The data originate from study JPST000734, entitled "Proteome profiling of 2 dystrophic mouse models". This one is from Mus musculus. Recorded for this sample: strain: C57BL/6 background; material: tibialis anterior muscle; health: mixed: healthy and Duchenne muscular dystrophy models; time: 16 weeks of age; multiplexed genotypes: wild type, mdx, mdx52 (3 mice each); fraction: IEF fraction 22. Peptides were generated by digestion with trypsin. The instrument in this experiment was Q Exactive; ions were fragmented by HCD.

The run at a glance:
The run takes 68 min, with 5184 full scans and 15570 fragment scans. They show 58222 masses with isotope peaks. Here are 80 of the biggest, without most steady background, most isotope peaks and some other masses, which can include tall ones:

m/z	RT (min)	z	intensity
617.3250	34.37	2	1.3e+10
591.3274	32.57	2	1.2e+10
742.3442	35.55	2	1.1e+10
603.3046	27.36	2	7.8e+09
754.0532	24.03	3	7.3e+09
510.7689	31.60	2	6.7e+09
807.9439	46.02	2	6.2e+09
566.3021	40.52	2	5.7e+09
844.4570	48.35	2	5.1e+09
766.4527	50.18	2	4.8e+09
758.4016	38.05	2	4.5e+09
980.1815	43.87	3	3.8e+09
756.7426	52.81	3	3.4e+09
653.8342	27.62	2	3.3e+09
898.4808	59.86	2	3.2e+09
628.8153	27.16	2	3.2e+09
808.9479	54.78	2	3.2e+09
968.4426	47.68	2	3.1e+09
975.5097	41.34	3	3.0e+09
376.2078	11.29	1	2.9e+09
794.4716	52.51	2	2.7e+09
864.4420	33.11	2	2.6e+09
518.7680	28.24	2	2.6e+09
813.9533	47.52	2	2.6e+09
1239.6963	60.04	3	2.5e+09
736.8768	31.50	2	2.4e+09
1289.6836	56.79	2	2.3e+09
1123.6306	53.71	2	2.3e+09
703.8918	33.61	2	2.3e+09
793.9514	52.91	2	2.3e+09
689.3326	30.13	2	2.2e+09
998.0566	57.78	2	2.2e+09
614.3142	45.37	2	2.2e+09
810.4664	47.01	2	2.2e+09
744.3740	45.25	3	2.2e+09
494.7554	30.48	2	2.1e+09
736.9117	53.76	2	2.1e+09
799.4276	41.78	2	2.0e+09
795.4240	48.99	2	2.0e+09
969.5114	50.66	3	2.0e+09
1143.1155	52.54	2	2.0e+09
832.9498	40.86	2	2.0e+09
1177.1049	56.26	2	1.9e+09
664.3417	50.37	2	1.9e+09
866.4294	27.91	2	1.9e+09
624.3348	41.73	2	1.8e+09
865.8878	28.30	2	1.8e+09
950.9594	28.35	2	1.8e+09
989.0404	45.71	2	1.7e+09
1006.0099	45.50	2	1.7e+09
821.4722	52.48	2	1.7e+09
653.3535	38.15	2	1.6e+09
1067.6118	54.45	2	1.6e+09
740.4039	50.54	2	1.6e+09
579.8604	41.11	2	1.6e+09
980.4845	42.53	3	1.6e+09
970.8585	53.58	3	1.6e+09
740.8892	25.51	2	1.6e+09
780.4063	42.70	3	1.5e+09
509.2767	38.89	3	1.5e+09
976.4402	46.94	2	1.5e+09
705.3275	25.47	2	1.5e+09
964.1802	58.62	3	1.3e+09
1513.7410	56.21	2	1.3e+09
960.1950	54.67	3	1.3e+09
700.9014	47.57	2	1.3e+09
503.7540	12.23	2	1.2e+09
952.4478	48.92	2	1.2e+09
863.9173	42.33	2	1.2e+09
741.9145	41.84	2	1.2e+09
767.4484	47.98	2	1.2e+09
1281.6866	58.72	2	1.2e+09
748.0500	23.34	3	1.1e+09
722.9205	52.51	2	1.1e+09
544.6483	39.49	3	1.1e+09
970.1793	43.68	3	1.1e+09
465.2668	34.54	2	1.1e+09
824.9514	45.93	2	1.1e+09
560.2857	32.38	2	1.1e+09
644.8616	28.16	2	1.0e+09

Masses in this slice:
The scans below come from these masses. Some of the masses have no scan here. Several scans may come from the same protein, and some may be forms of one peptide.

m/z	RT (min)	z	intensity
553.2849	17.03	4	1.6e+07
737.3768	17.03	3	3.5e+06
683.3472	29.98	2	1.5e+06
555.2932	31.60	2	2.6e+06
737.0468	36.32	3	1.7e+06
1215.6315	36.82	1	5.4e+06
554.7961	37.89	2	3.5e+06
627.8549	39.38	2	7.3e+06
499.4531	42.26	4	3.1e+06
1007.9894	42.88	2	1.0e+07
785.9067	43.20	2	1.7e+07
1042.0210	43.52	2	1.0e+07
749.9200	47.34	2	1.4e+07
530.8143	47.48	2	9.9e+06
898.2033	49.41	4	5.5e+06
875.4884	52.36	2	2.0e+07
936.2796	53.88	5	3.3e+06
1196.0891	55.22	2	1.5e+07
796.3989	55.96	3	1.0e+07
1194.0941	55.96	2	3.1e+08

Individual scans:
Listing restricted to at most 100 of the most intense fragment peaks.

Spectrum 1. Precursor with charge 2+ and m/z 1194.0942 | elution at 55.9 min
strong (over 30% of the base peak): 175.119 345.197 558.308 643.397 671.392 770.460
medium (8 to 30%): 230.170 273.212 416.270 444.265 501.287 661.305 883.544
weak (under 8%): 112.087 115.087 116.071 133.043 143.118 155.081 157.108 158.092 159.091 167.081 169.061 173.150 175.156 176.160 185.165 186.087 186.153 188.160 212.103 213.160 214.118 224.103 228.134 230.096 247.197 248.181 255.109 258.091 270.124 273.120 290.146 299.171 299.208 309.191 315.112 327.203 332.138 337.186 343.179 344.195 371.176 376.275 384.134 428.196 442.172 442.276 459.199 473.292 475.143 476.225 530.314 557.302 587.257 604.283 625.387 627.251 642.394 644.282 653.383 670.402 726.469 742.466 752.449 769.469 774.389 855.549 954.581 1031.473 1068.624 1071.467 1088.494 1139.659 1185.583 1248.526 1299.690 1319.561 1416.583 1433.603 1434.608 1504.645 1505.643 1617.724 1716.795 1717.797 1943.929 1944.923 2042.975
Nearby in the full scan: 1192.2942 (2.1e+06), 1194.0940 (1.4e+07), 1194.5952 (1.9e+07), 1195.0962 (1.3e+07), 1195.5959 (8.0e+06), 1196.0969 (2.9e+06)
Candidate peptides:
  [TMT6plex]-DVGGIVLANAC[Carbamidomethyl]GPC[Carbamidomethyl]IGQWDR	almost certain
Source protein: Aconitate hydratase, mitochondrial (Aco2, Q99KI0)
Peaks accounted for: 112.087 [R-NH3 immonium] | 133.043 [C(cam) immonium] | 155.081 [int GP] | 157.108 [y1-H2O] | 158.092 [y1-NH3] | 159.091 [W immonium] | 175.119 [y1] | 185.165 [int IV-CO] | 186.087 [int AN] | 213.160 [int IV] | 214.118 [int VGG] | 228.134 [int GGI] | 230.096 [int PC[Carbamidomethyl]-CO] | 230.170 [intact tag] | 258.091 [int PC[Carbamidomethyl]] | 273.120 [y2-NH3] | 290.146 [y2] | 299.171 [int LAN] | 315.112 [int C[Carbamidomethyl]GP] | 327.203 [int VGGI] | 345.197 [b1] | 371.176 [int PC[Carbamidomethyl]I] | 416.270 [a2] | 428.196 [int GPC[Carbamidomethyl]I] | 444.265 [b2] | 459.199 [y3-NH3] | 473.292 [a3] | 475.143 [int C[Carbamidomethyl]GPC[Carbamidomethyl]] | 476.225 [y3] | 501.287 [b3] | 530.314 [a4] | 558.308 [b4] | 587.257 [y4-NH3] | 604.283 [y4] | 643.397 [a5] | 644.282 [y5-NH3] | 653.383 [b5-H2O] | 661.305 [y5] | 671.392 [b5] | 742.466 [a6] | 752.449 [b6-H2O] | 770.460 [b6] | 774.389 [y6] | 855.549 [a7] | 883.544 [b7] | 954.581 [b8] | 1031.473 [y8] | 1068.624 [b9] | 1071.467 [y9-NH3] | 1088.494 [y9] | 1139.659 [b10] | 1185.583 [precursor-NH3++] | 1248.526 [y10] | 1299.690 [b11] | 1319.561 [y11] | 1416.583 [y12-NH3] | 1433.603 [y12] | 1434.608 [y12 isotope] | 1504.645 [y13] | 1505.643 [y13 isotope] | 1617.724 [y14] | 1716.795 [y15] | 1717.797 [y15 isotope] | 1943.929 [y18] | 1944.923 [y18 isotope] | 2042.975 [y19]

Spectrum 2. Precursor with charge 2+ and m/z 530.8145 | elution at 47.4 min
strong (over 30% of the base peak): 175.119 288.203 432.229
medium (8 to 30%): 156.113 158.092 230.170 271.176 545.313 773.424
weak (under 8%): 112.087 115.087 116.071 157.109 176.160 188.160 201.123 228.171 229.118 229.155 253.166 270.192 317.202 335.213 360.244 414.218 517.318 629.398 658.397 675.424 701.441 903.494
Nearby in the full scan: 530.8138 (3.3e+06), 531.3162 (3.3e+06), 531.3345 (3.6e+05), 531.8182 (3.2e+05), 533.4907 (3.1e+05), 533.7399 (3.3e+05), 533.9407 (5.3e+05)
Candidate peptides:
  [TMT6plex]-SDIIDLR	highly likely
  [TMT6plex]-SDILDLR	less likely
Source protein: Keratin, type I cuticular Ha2 (Krt32, Q62168) (or a close relative), a common contaminant
Fragments explained for the leading candidate: 112.087 [R-NH3 immonium] | 157.109 [y1-H2O] | 158.092 [y1-NH3] | 175.119 [y1] | 201.123 [int DI-CO] | 229.118 [int DI] | 230.170 [intact tag] | 270.192 [y2-H2O] | 271.176 [y2-NH3] | 288.203 [y2] | 317.202 [b1] | 414.218 [b2-H2O] | 432.229 [b2] | 517.318 [a3] | 545.313 [b3] | 629.398 [y5] | 658.397 [b4] | 773.424 [b5]

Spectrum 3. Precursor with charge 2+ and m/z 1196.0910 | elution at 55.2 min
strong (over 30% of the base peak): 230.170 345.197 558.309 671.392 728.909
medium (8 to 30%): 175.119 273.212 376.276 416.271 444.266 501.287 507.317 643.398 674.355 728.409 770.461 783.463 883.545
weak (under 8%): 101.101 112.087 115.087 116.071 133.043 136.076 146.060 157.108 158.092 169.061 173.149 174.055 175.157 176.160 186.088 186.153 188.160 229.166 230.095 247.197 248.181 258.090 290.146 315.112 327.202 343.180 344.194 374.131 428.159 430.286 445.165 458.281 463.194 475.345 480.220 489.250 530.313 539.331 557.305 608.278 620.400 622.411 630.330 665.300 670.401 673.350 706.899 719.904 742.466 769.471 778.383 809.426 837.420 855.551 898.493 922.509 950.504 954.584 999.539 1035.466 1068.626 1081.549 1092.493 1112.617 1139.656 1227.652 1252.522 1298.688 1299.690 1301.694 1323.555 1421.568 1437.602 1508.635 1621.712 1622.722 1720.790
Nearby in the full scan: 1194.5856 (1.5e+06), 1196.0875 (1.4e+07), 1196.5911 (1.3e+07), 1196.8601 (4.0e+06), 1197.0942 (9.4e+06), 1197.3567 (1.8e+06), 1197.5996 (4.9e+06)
Compared with scan 1, the neutral mass is about 3.99 Da heavier. The peaks in common include that scan's b6, b7, b8, b9, b10, b11, y1 and y2. Moved by the same mass: that scan's y3 to 480.220, y4 to 608.278, y5 to 665.300, y6 to 778.383, y8 to 1035.466.
Candidate peptides:
  [TMT6plex]-DVGGIVLANAC[Carbamidomethyl]GPC[Carbamidomethyl]IGQW[Trp->Kynurenin]DR	highly likely
Source protein: Aconitate hydratase, mitochondrial (Aco2, Q99KI0)
Peaks accounted for: 112.087 [R-NH3 immonium] | 133.043 [C(cam) immonium] | 157.108 [y1-H2O] | 158.092 [y1-NH3] | 175.119 [y1] | 186.088 [int AN] | 230.095 [int PC[Carbamidomethyl]-CO] | 230.170 [intact tag] | 258.090 [int PC[Carbamidomethyl]] | 290.146 [y2] | 315.112 [int C[Carbamidomethyl]GP] | 327.202 [int VGGI] | 345.197 [b1] | 416.271 [a2] | 444.266 [b2] | 463.194 [y3-NH3] | 480.220 [y3] | 501.287 [b3] | 530.313 [a4] | 558.309 [b4] | 608.278 [y4] | 643.398 [a5] | 665.300 [y5] | 671.392 [b5] | 742.466 [a6] | 770.461 [b6] | 778.383 [y6] | 855.551 [a7] | 883.545 [b7] | 954.584 [b8] | 1035.466 [y8] | 1068.626 [b9] | 1092.493 [y9] | 1139.656 [b10] | 1252.522 [y10] | 1299.690 [b11] | 1323.555 [y11] | 1437.602 [y12] | 1508.635 [y13] | 1621.712 [y14] | 1622.722 [y14 isotope] | 1720.790 [y15]

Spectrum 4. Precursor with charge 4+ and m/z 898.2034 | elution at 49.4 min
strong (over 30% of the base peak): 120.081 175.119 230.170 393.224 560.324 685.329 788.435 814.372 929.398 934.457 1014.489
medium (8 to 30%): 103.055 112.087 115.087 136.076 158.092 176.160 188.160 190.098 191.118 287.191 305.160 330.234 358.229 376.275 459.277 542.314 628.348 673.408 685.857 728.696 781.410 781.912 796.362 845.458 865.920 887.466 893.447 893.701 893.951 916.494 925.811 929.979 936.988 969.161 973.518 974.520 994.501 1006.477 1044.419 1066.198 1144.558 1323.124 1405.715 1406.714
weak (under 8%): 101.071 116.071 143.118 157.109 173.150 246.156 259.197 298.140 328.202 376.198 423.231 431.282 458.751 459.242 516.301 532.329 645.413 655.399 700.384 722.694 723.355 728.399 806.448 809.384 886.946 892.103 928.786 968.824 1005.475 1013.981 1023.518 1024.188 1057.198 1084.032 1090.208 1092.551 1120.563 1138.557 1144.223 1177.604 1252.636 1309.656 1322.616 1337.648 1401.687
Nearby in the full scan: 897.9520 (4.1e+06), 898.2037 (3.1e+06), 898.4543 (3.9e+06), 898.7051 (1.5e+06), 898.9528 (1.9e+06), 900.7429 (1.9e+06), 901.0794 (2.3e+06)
Candidate peptides:
  [TMT6plex]-GATTIDGAGFGIDRPAELSK[TMT6plex]EDDEYEAFR selected as M+1	almost certain
Source protein: SURP and G-patch domain-containing protein 1 (Sugp1, Q8CH02)
Peaks accounted for: 112.087 [R-NH3 immonium] | 120.081 [F immonium] | 136.076 [Y immonium] | 157.109 [y1-H2O] | 158.092 [y1-NH3] | 175.119 [y1] | 230.170 [intact tag] | 259.197 [a1] | 287.191 [b1] | 298.140 [int PAE] | 305.160 [y2-NH3] | 330.234 [a2] | 358.229 [b2] | 376.198 [y3-NH3] | 393.224 [y3] | 431.282 [a3] | 459.277 [b3] | 532.329 [a4] | 542.314 [b4-H2O] | 560.324 [b4] | 645.413 [a5] | 655.399 [b5-H2O] | 673.408 [b5] | 685.329 [y5] | 728.696 [y16+++] | 781.410 [b14++] | 781.912 [b14++ isotope] | 788.435 [b6] | 796.362 [y6-H2O] | 809.384 [y11++] | 814.372 [y6] | 845.458 [b7] | 865.920 [y12++] | 887.466 [b22+++] | 893.447 [precursor-H2O++++] | 893.701 [precursor-NH3++++] | 893.951 [precursor-NH3++++ isotope] | 916.494 [b8] | 925.811 [b23+++] | 929.398 [y7] | 929.979 [b17++] | 934.457 [y23+++] | 968.824 [b24+++] | 969.161 [b24+++ isotope] | 973.518 [b9] | 974.520 [b9 isotope] | 1014.489 [y15++] | 1044.419 [y8] | 1066.198 [b26+++] | 1084.032 [y16-NH3++] | 1092.551 [y16++] | 1177.604 [b11] | 1405.715 [b13] | 1406.714 [b13 isotope]

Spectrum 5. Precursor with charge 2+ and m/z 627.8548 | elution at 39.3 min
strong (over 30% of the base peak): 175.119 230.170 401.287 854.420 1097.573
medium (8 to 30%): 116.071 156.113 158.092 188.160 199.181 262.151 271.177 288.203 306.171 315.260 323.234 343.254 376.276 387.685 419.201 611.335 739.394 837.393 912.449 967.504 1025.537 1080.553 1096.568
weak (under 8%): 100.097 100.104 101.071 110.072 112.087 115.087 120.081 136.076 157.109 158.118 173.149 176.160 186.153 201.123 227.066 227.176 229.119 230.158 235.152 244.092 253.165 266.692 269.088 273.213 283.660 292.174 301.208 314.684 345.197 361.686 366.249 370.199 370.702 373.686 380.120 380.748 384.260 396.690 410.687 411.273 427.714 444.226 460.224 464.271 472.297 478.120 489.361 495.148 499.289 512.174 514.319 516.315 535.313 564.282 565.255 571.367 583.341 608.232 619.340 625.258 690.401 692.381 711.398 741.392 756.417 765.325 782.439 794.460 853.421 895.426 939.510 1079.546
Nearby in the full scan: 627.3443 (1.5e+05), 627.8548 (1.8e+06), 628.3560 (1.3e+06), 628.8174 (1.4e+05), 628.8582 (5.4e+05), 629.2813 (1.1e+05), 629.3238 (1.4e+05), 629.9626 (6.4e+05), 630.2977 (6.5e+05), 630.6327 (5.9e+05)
Candidate peptides:
  [TMT6plex]-LD[Dehydrated]GNQDLIR	highly likely
Source protein: Isocitrate dehydrogenase [NADP], mitochondrial (Idh2, P54071)
Peaks accounted for: 101.071 [Q immonium] | 112.087 [R-NH3 immonium] | 157.109 [y1-H2O] | 158.092 [y1-NH3] | 175.119 [y1] | 199.181 [int LI-CO] | 201.123 [int DL-CO] | 227.176 [int LI] | 229.119 [int DL] | 230.170 [intact tag] | 244.092 [int QD] | 269.088 [int D[Dehydrated]GN] | 271.177 [y2-NH3] | 288.203 [y2] | 315.260 [a1] | 343.254 [b1] | 370.702 [y6-H2O++] | 384.260 [y3-NH3] | 401.287 [y3] | 499.289 [y4-NH3] | 516.315 [y4] | 583.341 [a4] | 611.335 [b4] | 619.340 [precursor-NH3++] | 711.398 [a5] | 739.394 [b5] | 741.392 [y6-NH3] | 837.393 [b6-NH3] | 854.420 [b6] | 895.426 [y8-NH3] | 912.449 [y8] | 939.510 [a7] | 967.504 [b7]

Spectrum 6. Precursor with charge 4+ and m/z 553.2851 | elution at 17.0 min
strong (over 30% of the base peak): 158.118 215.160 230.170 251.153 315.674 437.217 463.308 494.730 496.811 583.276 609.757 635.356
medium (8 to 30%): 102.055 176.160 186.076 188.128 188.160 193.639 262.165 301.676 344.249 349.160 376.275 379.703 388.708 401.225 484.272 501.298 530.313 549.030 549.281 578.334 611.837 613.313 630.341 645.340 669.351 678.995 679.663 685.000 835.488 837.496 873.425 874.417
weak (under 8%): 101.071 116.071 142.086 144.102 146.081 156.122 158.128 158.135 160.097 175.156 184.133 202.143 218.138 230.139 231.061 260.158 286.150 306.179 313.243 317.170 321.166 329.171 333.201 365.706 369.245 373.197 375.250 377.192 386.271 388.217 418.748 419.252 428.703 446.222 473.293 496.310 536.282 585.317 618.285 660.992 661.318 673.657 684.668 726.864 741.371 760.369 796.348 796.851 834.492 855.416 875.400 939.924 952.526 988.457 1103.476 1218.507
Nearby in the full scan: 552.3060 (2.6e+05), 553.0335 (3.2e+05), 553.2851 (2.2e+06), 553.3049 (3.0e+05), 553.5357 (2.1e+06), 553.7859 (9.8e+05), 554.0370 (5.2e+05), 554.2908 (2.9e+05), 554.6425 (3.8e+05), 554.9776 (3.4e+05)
Candidate peptides:
  [TMT6plex]-RDEQDDDDK[TMT6plex]GDSK[TMT6plex]	almost certain
Source protein: Golgi phosphoprotein 3 (Golph3, Q9CRA5)
Peaks accounted for: 101.071 [Q immonium] | 102.055 [E immonium] | 193.639 [b1++] | 230.170 [intact tag] | 231.061 [int DD] | 251.153 [b2++] | 315.674 [b3++] | 376.275 [y1] | 379.703 [b4++] | 386.271 [b1] | 428.703 [b5-NH3++] | 437.217 [b5++] | 463.308 [y2] | 473.293 [int DK[TMT6plex]] | 484.272 [b2-NH3] | 494.730 [b6++] | 496.811 [y5++] | 501.298 [b2] | 530.313 [int DK[TMT6plex]G] | 549.030 [precursor-NH3++++] | 549.281 [precursor-NH3++++ isotope] | 578.334 [y3] | 583.276 [b11+++] | 609.757 [b8++] | 611.837 [y7++] | 613.313 [b3-NH3] | 630.341 [b3] | 635.356 [y4] | 645.340 [int DDK[TMT6plex]G] | 669.351 [y8++] | 726.864 [y9++] | 741.371 [b4-NH3] | 855.416 [y11++] | 873.425 [b5] | 874.417 [b11++] | 988.457 [b6] | 1103.476 [b7] | 1218.507 [b8]

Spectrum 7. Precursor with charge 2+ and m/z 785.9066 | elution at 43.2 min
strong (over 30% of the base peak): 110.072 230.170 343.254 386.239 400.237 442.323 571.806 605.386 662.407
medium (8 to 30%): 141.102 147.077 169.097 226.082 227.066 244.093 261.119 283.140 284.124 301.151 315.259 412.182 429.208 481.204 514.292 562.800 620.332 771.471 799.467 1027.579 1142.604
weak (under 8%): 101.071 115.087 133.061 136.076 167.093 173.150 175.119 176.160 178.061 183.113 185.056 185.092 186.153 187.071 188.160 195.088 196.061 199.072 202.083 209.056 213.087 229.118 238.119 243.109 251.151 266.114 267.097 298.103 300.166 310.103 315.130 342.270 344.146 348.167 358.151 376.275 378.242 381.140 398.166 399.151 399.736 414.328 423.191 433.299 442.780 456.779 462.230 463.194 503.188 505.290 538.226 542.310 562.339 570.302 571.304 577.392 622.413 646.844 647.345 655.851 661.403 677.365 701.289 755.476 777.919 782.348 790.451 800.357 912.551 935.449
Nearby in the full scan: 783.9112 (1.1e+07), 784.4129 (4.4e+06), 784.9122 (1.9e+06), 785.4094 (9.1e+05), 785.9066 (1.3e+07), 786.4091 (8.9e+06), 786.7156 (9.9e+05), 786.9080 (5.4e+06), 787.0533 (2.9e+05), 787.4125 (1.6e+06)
Candidate peptides:
  [TMT6plex]-IVYGHLDDPANQ	almost certain
Source protein: Aconitate hydratase, mitochondrial (Aco2, Q99KI0)
Peaks accounted for: 101.071 [Q immonium] | 110.072 [H immonium] | 136.076 [Y immonium] | 141.102 [int PA-CO] | 147.077 [y1] | 167.093 [int GH-CO] | 169.097 [int PA] | 185.092 [int DP-CO] | 195.088 [int GH] | 213.087 [int DP] | 229.118 [int LD] | 230.170 [intact tag] | 243.109 [y2-H2O] | 244.093 [y2-NH3] | 251.151 [int HL] | 261.119 [y2] | 283.140 [int PAN] | 284.124 [int DPA] | 315.130 [y3-NH3] | 315.259 [a1] | 343.254 [b1] | 344.146 [int LDD] | 358.151 [int YGH] | 398.166 [int DPAN] | 399.151 [int DDPA] | 412.182 [y4-NH3] | 414.328 [a2] | 429.208 [y4] | 442.323 [b2] | 456.779 [b6++] | 481.204 [int HLDD] | 505.290 [b7-H2O++] | 514.292 [b7++] | 562.800 [b8-H2O++] | 571.806 [b8++] | 577.392 [a3] | 605.386 [b3] | 620.332 [b9++] | 646.844 [b10-H2O++] | 655.851 [b10++] | 662.407 [b4] | 771.471 [a5] | 799.467 [b5] | 912.551 [b6] | 1027.579 [b7] | 1142.604 [b8]

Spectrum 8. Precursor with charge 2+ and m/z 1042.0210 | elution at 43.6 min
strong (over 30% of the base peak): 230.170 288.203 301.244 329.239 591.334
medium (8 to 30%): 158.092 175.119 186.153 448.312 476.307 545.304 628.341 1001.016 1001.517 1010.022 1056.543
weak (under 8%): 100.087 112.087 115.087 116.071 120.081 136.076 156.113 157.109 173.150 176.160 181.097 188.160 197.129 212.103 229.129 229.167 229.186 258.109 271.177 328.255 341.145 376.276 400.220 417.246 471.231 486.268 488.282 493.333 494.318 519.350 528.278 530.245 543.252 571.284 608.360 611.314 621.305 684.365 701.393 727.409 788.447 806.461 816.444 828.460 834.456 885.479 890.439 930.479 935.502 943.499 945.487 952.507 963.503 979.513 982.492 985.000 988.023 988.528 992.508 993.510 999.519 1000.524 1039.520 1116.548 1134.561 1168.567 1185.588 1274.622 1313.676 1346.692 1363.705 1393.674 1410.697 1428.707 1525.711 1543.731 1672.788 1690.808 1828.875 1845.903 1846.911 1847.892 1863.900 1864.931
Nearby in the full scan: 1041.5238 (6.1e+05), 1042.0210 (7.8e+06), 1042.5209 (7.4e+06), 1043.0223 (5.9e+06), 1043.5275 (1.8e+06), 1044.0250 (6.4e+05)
Candidate peptides:
  [TMT6plex]-VFDK[Succinyl]ESNGTVMGAELR selected as M+1	highly likely
Source protein: Myosin light chain 4 (Myl4, P09541)
Peaks accounted for: 112.087 [R-NH3 immonium] | 120.081 [F immonium] | 157.109 [y1-H2O] | 158.092 [y1-NH3] | 175.119 [y1] | 230.170 [intact tag] | 258.109 [int GAE] | 271.177 [y2-NH3] | 288.203 [y2] | 301.244 [a1] | 329.239 [b1] | 400.220 [y3-NH3] | 417.246 [y3] | 448.312 [a2] | 476.307 [b2] | 488.282 [y4] | 528.278 [y5-NH3] | 545.304 [y5] | 591.334 [b3] | 930.479 [b5-H2O] | 1116.548 [y11-H2O] | 1134.561 [y11]

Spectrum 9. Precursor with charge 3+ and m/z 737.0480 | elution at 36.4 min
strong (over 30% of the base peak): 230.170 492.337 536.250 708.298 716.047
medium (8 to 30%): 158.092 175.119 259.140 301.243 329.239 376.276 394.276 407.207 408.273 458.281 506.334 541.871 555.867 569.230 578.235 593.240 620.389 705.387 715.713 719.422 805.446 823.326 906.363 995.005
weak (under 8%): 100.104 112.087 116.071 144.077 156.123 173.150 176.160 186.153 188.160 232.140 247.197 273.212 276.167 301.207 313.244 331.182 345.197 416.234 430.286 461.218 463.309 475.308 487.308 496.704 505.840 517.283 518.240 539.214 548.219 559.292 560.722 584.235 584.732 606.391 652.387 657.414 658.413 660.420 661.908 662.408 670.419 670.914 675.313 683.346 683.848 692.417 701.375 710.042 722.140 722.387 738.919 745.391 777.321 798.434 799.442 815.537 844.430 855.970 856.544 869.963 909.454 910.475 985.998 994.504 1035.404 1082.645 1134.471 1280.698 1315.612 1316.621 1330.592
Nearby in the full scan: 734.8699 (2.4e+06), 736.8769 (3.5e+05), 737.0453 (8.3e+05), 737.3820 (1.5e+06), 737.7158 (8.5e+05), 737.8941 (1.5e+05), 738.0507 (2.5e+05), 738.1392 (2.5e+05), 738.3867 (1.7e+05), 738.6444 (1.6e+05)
Candidate peptides:
  [TMT6plex]-VEK[TMT6plex]PVVEM[Oxidation]DGDEMTR	almost certain
Source protein: Isocitrate dehydrogenase [NADP], mitochondrial (Idh2, P54071)
Peaks accounted for: 112.087 [R-NH3 immonium] | 158.092 [y1-NH3] | 175.119 [y1] | 230.170 [intact tag] | 259.140 [y2-NH3] | 276.167 [y2] | 301.243 [a1] | 329.239 [b1] | 407.207 [y3] | 408.273 [b3++] | 430.286 [a2] | 458.281 [b2] | 506.334 [b5++] | 518.240 [y4-H2O] | 536.250 [y4] | 555.867 [b6++] | 620.389 [b7++] | 708.298 [y6] | 715.713 [precursor-CH4SO+++] | 716.047 [precursor-CH4SO+++ isotope] | 815.537 [b3] | 823.326 [y7] | 906.363 [y8-CH4SO] | 1035.404 [y9-CH4SO] | 1134.471 [y10-CH4SO] | 1330.592 [y12-CH4SO]

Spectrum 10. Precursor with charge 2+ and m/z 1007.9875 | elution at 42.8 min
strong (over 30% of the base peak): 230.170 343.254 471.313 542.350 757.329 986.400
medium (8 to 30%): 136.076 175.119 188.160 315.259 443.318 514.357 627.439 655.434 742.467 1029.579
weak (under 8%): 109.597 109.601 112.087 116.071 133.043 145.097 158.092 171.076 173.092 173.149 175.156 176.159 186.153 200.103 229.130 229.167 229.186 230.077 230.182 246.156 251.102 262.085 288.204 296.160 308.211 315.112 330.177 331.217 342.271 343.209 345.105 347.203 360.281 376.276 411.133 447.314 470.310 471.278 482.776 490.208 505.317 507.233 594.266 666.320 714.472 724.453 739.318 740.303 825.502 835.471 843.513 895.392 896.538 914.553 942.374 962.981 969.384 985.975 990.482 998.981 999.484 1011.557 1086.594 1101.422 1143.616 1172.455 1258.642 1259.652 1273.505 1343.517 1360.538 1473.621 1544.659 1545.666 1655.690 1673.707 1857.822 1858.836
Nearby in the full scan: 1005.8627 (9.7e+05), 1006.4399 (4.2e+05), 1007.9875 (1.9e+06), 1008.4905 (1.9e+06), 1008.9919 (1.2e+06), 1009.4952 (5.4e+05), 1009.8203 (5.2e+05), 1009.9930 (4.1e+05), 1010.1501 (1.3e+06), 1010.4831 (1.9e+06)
Candidate peptides:
  [TMT6plex]-LQALSTADGGDYSC[Carbamidomethyl]TAR	almost certain
Source protein: Hemicentin-2 (Hmcn2, A2AJ76)
Peaks accounted for: 112.087 [R-NH3 immonium] | 133.043 [C(cam) immonium] | 136.076 [Y immonium] | 145.097 [int TA-CO] | 158.092 [y1-NH3] | 173.092 [int TA] | 175.119 [y1] | 200.103 [int QA] | 229.130 [y2-NH3] | 230.077 [int DGG] | 230.170 [intact tag] | 246.156 [y2] | 251.102 [int YS] | 262.085 [int C[Carbamidomethyl]T] | 315.259 [a1] | 330.177 [y3-NH3] | 343.254 [b1] | 345.105 [int DGGD] | 347.203 [y3] | 411.133 [int YSC[Carbamidomethyl]] | 443.318 [a2] | 471.313 [b2] | 490.208 [y4-NH3] | 507.233 [y4] | 514.357 [a3] | 542.350 [b3] | 594.266 [y5] | 627.439 [a4] | 655.434 [b4] | 714.472 [a5] | 724.453 [b5-H2O] | 739.318 [y6-H2O] | 740.303 [y6-NH3] | 742.467 [b5] | 757.329 [y6] | 825.502 [b6-H2O] | 843.513 [b6] | 896.538 [b7-H2O] | 914.553 [b7] | 969.384 [y9-NH3] | 986.400 [y9] | 998.981 [precursor-H2O++] | 999.484 [precursor-NH3++] | 1011.557 [b8-H2O] | 1029.579 [b8] | 1086.594 [b9] | 1101.422 [y10] | 1143.616 [b10] | 1172.455 [y11] | 1258.642 [b11] | 1259.652 [b11 isotope] | 1273.505 [y12] | 1343.517 [y13-NH3] | 1360.538 [y13] | 1473.621 [y14] | 1544.659 [y15] | 1655.690 [y16-NH3]

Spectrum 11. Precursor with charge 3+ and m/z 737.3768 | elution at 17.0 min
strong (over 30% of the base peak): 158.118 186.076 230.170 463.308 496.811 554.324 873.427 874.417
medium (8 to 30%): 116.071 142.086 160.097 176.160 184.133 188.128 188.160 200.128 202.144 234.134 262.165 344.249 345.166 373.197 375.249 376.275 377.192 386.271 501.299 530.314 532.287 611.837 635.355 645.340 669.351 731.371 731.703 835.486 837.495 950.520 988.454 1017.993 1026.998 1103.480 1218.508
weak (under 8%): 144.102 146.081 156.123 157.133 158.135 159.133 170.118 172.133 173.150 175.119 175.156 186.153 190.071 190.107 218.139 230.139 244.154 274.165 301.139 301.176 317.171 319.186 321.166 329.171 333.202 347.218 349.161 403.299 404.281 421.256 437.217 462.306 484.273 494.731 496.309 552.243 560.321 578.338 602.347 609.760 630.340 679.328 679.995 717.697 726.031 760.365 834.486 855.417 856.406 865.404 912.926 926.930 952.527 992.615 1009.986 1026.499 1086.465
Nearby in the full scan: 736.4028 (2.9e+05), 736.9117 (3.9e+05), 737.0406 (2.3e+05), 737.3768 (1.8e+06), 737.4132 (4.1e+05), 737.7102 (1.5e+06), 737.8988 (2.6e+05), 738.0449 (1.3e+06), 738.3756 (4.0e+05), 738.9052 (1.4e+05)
Same neutral mass as scan 6, at another charge and at about the same time. The peaks in common include that scan's y1, y2, y3, y4, y5++, y7++, y8++ and y11++.
Candidate peptides:
  [TMT6plex]-RDEQDDDDK[TMT6plex]GDSK[TMT6plex]	almost certain
Source protein: Golgi phosphoprotein 3 (Golph3, Q9CRA5)
Peaks accounted for: 230.170 [intact tag] | 376.275 [y1] | 386.271 [b1] | 437.217 [b5++] | 463.308 [y2] | 484.273 [b2-NH3] | 494.731 [b6++] | 496.811 [y5++] | 501.299 [b2] | 530.314 [int DK[TMT6plex]G] | 552.243 [b7++] | 554.324 [y6++] | 560.321 [y3-H2O] | 578.338 [y3] | 602.347 [a3] | 609.760 [b8++] | 611.837 [y7++] | 630.340 [b3] | 635.355 [y4] | 645.340 [int DDK[TMT6plex]G] | 669.351 [y8++] | 731.371 [precursor-H2O+++] | 731.703 [precursor-NH3+++] | 855.417 [y11++] | 856.406 [b5-NH3] | 865.404 [b11-H2O++] | 873.427 [b5] | 874.417 [b11++] | 912.926 [y12++] | 988.454 [b6] | 992.615 [y5] | 1103.480 [b7] | 1218.508 [b8]

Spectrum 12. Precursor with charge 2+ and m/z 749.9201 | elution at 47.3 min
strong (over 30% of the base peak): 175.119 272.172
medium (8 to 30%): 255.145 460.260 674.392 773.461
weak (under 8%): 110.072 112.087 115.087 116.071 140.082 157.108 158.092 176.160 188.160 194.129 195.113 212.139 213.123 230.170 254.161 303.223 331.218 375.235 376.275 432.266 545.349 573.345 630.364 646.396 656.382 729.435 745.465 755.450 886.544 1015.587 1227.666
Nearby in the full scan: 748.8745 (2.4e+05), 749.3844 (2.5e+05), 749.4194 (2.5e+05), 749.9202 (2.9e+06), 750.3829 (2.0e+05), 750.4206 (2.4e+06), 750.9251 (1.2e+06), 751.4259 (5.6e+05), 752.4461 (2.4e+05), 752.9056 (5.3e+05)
Candidate peptides:
  [TMT6plex]-TELTVLEPDPR	almost certain
Source protein: Hemicentin-2 (Hmcn2, A2AJ76)
Peaks accounted for: 112.087 [R-NH3 immonium] | 157.108 [y1-H2O] | 158.092 [y1-NH3] | 175.119 [y1] | 230.170 [intact tag] | 254.161 [y2-H2O] | 255.145 [y2-NH3] | 272.172 [y2] | 303.223 [a1] | 331.218 [b1] | 432.266 [a2] | 460.260 [b2] | 545.349 [a3] | 573.345 [b3] | 646.396 [a4] | 656.382 [b4-H2O] | 674.392 [b4] | 745.465 [a5] | 755.450 [b5-H2O] | 773.461 [b5] | 886.544 [b6] | 1015.587 [b7] | 1227.666 [b9]

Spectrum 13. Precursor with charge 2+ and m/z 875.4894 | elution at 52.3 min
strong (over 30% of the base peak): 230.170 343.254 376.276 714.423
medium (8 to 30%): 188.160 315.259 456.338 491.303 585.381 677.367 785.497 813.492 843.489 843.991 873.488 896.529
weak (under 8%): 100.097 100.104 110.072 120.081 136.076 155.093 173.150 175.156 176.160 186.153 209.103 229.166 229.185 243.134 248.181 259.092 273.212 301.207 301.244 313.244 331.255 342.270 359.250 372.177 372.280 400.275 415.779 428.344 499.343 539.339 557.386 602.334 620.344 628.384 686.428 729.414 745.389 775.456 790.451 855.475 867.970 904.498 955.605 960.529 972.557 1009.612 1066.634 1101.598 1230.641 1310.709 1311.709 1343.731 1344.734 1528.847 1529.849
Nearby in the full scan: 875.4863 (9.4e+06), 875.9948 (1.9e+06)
Candidate peptides:
  [TMT6plex]-LIEEVM[Oxidation]IGEDK[TMT6plex]	almost certain
Source protein: T-complex protein 1 subunit beta (Cct2, P80314)
Peaks accounted for: 230.170 [intact tag] | 243.134 [int IE] | 259.092 [int EE] | 315.259 [a1] | 343.254 [b1] | 359.250 [y1-NH3] | 372.177 [int IEE] | 376.276 [y1] | 428.344 [a2] | 456.338 [b2] | 491.303 [y2] | 557.386 [a3] | 585.381 [b3] | 602.334 [y3-H2O] | 620.344 [y3] | 677.367 [y4] | 686.428 [a4] | 714.423 [b4] | 785.497 [a5] | 790.451 [y5] | 813.492 [b5] | 843.489 [precursor-CH4SO++] | 843.991 [precursor-CH4SO++ isotope] | 873.488 [y6-CH4SO] | 896.529 [b6-CH4SO] | 960.529 [b6] | 972.557 [y7-CH4SO] | 1009.612 [b7-CH4SO] | 1066.634 [b8-CH4SO] | 1101.598 [y8-CH4SO] | 1230.641 [y9-CH4SO] | 1310.709 [b10-CH4SO] | 1311.709 [b10-CH4SO isotope] | 1343.731 [y10-CH4SO] | 1344.734 [y10-CH4SO isotope]

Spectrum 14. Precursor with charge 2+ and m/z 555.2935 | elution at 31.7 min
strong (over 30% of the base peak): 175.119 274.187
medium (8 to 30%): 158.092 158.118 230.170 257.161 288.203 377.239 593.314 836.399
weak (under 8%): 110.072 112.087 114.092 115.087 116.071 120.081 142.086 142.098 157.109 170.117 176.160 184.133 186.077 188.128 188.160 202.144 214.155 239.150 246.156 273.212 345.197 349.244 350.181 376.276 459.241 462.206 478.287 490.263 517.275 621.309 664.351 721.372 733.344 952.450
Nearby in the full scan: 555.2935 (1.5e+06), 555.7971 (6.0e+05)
Candidate peptides:
  [TMT6plex]-FTDAGDVR	almost certain
Source protein: VPS10 domain-containing receptor SorCS2 (Sorcs2, Q9EPR5)
Peaks accounted for: 112.087 [R-NH3 immonium] | 120.081 [F immonium] | 157.109 [y1-H2O] | 158.092 [y1-NH3] | 175.119 [y1] | 230.170 [intact tag] | 257.161 [y2-NH3] | 274.187 [y2] | 349.244 [a1] | 377.239 [b1] | 478.287 [b2] | 517.275 [y5] | 593.314 [b3] | 664.351 [b4] | 721.372 [b5] | 733.344 [y7] | 836.399 [b6]

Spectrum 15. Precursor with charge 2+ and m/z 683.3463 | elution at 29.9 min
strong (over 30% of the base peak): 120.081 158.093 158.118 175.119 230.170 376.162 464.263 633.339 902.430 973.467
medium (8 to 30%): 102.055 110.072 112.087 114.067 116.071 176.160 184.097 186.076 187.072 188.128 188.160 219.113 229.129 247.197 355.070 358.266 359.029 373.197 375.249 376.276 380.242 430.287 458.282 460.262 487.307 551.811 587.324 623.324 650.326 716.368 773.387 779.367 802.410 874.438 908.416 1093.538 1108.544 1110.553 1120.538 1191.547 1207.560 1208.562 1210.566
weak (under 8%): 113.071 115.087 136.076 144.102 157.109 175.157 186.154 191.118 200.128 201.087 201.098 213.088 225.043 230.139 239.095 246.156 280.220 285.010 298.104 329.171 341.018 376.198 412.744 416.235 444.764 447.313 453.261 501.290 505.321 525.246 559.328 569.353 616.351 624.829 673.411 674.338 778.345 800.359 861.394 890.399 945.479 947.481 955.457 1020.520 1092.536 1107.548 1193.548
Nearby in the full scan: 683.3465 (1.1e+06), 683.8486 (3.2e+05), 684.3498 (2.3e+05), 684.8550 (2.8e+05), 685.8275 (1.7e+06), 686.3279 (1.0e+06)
Candidate peptides:
  [TMT6plex]-K[Succinyl]EEGEAFAR	highly likely
Source protein: Ras-related protein Rab-2A (Rab2a, P53994)
Peaks accounted for: 102.055 [E immonium] | 112.087 [R-NH3 immonium] | 120.081 [F immonium] | 157.109 [y1-H2O] | 158.093 [y1-NH3] | 175.119 [y1] | 229.129 [y2-NH3] | 230.170 [intact tag] | 246.156 [y2] | 376.198 [y3-NH3] | 430.287 [a1] | 458.282 [b1] | 464.263 [y4] | 559.328 [a2] | 587.324 [b2] | 650.326 [y6] | 674.338 [precursor-H2O++] | 716.368 [b3] | 773.387 [b4] | 779.367 [y7] | 874.438 [a5] | 890.399 [y8-H2O] | 902.430 [b5] | 908.416 [y8] | 945.479 [a6] | 955.457 [b6-H2O] | 973.467 [b6] | 1092.536 [a7] | 1120.538 [b7]

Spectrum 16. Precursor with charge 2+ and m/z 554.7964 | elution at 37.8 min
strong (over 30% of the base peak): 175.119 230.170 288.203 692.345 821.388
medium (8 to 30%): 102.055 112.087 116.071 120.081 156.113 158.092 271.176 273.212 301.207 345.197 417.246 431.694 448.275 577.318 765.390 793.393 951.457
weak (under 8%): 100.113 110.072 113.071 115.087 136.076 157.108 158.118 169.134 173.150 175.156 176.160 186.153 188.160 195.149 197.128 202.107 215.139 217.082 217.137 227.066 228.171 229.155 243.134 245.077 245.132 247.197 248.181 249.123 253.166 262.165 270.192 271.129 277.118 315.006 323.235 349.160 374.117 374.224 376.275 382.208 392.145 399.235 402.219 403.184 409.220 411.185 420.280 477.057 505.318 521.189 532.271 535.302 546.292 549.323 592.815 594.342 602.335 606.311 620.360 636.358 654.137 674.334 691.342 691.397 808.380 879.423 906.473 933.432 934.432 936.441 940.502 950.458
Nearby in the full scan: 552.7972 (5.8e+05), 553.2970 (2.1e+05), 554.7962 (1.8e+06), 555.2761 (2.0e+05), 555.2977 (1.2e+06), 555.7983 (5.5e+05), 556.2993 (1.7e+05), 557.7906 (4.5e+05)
Candidate peptides:
  [TMT6plex]-AFEDELR	almost certain
Source protein: Spectrin beta chain, erythrocytic (Sptb, P15508)
Peaks accounted for: 102.055 [E immonium] | 112.087 [R-NH3 immonium] | 120.081 [F immonium] | 157.108 [y1-H2O] | 158.092 [y1-NH3] | 175.119 [y1] | 215.139 [int EL-CO] | 217.082 [int ED-CO] | 227.066 [int ED-H2O] | 230.170 [intact tag] | 243.134 [int EL] | 245.077 [int ED] | 249.123 [int FE-CO] | 270.192 [y2-H2O] | 271.176 [y2-NH3] | 273.212 [a1] | 277.118 [int FE] | 288.203 [y2] | 301.207 [b1] | 374.117 [int EDE] | 392.145 [int FED] | 399.235 [y3-H2O] | 417.246 [y3] | 420.280 [a2] | 448.275 [b2] | 521.189 [int FEDE] | 532.271 [y4] | 549.323 [a3] | 577.318 [b3] | 674.334 [b4-H2O] | 692.345 [b4] | 793.393 [a5] | 808.380 [y6] | 821.388 [b5]

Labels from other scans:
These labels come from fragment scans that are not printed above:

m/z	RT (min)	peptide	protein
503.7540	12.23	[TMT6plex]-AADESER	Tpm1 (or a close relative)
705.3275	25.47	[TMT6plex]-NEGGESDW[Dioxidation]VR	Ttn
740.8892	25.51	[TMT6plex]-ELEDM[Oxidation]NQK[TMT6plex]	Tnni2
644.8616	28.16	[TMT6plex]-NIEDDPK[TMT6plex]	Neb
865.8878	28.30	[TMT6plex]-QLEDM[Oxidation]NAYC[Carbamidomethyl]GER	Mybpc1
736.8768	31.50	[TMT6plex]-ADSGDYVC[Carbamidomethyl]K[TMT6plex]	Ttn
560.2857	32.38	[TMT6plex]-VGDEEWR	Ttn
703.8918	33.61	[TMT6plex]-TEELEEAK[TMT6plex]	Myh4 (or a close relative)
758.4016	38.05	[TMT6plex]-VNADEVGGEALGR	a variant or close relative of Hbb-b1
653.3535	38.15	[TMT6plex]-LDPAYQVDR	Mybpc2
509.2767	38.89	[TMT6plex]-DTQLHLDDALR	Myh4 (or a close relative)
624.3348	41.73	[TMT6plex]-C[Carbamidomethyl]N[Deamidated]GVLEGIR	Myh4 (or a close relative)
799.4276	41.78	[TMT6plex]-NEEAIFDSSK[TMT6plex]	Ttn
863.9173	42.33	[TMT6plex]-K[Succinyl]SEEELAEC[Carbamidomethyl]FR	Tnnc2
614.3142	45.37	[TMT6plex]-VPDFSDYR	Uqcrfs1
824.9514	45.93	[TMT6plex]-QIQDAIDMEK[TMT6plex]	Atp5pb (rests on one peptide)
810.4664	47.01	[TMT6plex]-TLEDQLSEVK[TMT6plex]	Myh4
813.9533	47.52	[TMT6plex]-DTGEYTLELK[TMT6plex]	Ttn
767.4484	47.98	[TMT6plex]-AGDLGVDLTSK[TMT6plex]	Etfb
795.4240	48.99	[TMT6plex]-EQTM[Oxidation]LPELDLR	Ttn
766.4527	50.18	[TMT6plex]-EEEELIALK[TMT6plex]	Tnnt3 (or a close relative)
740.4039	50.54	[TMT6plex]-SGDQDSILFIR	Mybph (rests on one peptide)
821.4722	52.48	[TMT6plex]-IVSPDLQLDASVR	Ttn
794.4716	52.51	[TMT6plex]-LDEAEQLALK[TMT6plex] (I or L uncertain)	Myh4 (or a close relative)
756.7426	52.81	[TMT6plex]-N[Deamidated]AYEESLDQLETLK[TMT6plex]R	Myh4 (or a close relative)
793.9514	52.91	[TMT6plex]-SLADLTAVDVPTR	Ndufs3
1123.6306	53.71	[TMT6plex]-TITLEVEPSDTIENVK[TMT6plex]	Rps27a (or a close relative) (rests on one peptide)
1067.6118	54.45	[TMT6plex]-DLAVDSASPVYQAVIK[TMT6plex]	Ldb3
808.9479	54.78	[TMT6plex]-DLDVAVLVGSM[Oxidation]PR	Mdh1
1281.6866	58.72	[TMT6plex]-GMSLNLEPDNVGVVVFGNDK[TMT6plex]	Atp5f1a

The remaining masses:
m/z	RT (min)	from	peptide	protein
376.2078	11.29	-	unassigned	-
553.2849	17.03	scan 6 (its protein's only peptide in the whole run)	[TMT6plex]-RDEQDDDDK[TMT6plex]GDSK[TMT6plex]	Golph3 (rests on one peptide)
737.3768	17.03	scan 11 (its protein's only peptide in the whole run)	[TMT6plex]-RDEQDDDDK[TMT6plex]GDSK[TMT6plex]	Golph3 (rests on one peptide)
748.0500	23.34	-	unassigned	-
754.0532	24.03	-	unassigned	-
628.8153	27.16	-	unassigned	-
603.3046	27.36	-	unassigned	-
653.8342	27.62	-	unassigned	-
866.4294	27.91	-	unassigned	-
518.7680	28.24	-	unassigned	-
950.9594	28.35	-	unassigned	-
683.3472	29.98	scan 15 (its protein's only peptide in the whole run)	[TMT6plex]-K[Succinyl]EEGEAFAR	Rab2a (rests on one peptide)
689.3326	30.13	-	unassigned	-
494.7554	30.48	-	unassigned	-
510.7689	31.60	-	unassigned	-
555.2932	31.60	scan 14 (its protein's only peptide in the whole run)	[TMT6plex]-FTDAGDVR	Sorcs2 (rests on one peptide)
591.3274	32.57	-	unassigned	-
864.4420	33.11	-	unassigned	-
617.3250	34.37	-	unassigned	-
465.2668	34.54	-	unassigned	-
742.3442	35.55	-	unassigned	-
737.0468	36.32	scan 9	[TMT6plex]-VEK[TMT6plex]PVVEM[Oxidation]DGDEMTR	Idh2
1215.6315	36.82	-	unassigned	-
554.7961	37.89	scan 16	[TMT6plex]-AFEDELR	Sptb
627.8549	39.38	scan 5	[TMT6plex]-LD[Dehydrated]GNQDLIR	Idh2
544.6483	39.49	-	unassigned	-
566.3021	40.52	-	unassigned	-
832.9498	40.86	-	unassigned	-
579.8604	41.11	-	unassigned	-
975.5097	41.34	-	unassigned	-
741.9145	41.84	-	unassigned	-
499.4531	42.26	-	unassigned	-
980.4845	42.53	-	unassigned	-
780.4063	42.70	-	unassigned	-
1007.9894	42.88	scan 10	[TMT6plex]-LQALSTADGGDYSC[Carbamidomethyl]TAR	Hmcn2
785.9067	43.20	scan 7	[TMT6plex]-IVYGHLDDPANQ	Aco2
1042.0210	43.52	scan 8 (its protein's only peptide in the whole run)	[TMT6plex]-VFDK[Succinyl]ESNGTVMGAELR selected as M+1	Myl4 (rests on one peptide)
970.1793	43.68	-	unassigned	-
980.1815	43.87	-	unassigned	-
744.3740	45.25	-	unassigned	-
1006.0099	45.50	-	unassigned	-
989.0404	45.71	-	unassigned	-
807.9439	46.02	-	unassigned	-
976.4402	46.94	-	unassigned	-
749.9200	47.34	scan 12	[TMT6plex]-TELTVLEPDPR	Hmcn2
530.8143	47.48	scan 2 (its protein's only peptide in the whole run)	[TMT6plex]-SDIIDLR	Krt32 (or a close relative), a contaminant (rests on one peptide)
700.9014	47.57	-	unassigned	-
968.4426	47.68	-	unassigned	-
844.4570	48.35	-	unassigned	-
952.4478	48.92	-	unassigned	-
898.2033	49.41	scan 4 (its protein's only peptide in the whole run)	[TMT6plex]-GATTIDGAGFGIDRPAELSK[TMT6plex]EDDEYEAFR selected as M+1	Sugp1 (rests on one peptide)
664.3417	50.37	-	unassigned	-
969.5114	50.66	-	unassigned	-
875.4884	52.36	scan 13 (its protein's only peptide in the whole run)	[TMT6plex]-LIEEVM[Oxidation]IGEDK[TMT6plex]	Cct2 (rests on one peptide)
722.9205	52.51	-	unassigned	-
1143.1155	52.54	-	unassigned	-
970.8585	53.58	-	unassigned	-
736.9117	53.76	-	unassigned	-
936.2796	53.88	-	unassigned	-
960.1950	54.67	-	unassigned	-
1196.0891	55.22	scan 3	[TMT6plex]-DVGGIVLANAC[Carbamidomethyl]GPC[Carbamidomethyl]IGQW[Trp->Kynurenin]DR	Aco2
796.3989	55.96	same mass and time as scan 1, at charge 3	[TMT6plex]-DVGGIVLANAC[Carbamidomethyl]GPC[Carbamidomethyl]IGQWDR	Aco2
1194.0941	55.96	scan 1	[TMT6plex]-DVGGIVLANAC[Carbamidomethyl]GPC[Carbamidomethyl]IGQWDR	Aco2
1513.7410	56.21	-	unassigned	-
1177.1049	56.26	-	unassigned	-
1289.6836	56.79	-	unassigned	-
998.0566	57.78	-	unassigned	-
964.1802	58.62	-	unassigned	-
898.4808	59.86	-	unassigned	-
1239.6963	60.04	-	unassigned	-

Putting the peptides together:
- Scans 1, 3 and 7: 2 peptides of Aconitate hydratase, mitochondrial (Aco2, Q99KI0). These scans cover residues 69-80 and 438-457 of its 780 residues.
- Scans 5 and 9: 2 peptides of Isocitrate dehydrogenase [NADP], mitochondrial (Idh2, P54071). These scans cover residues 46-60 and 385-393 of its 452 residues.
- Scans 10 and 12: 2 peptides of Hemicentin-2 (Hmcn2, A2AJ76). These scans cover residues 3673-3689 and 5037-5047 of its 5100 residues.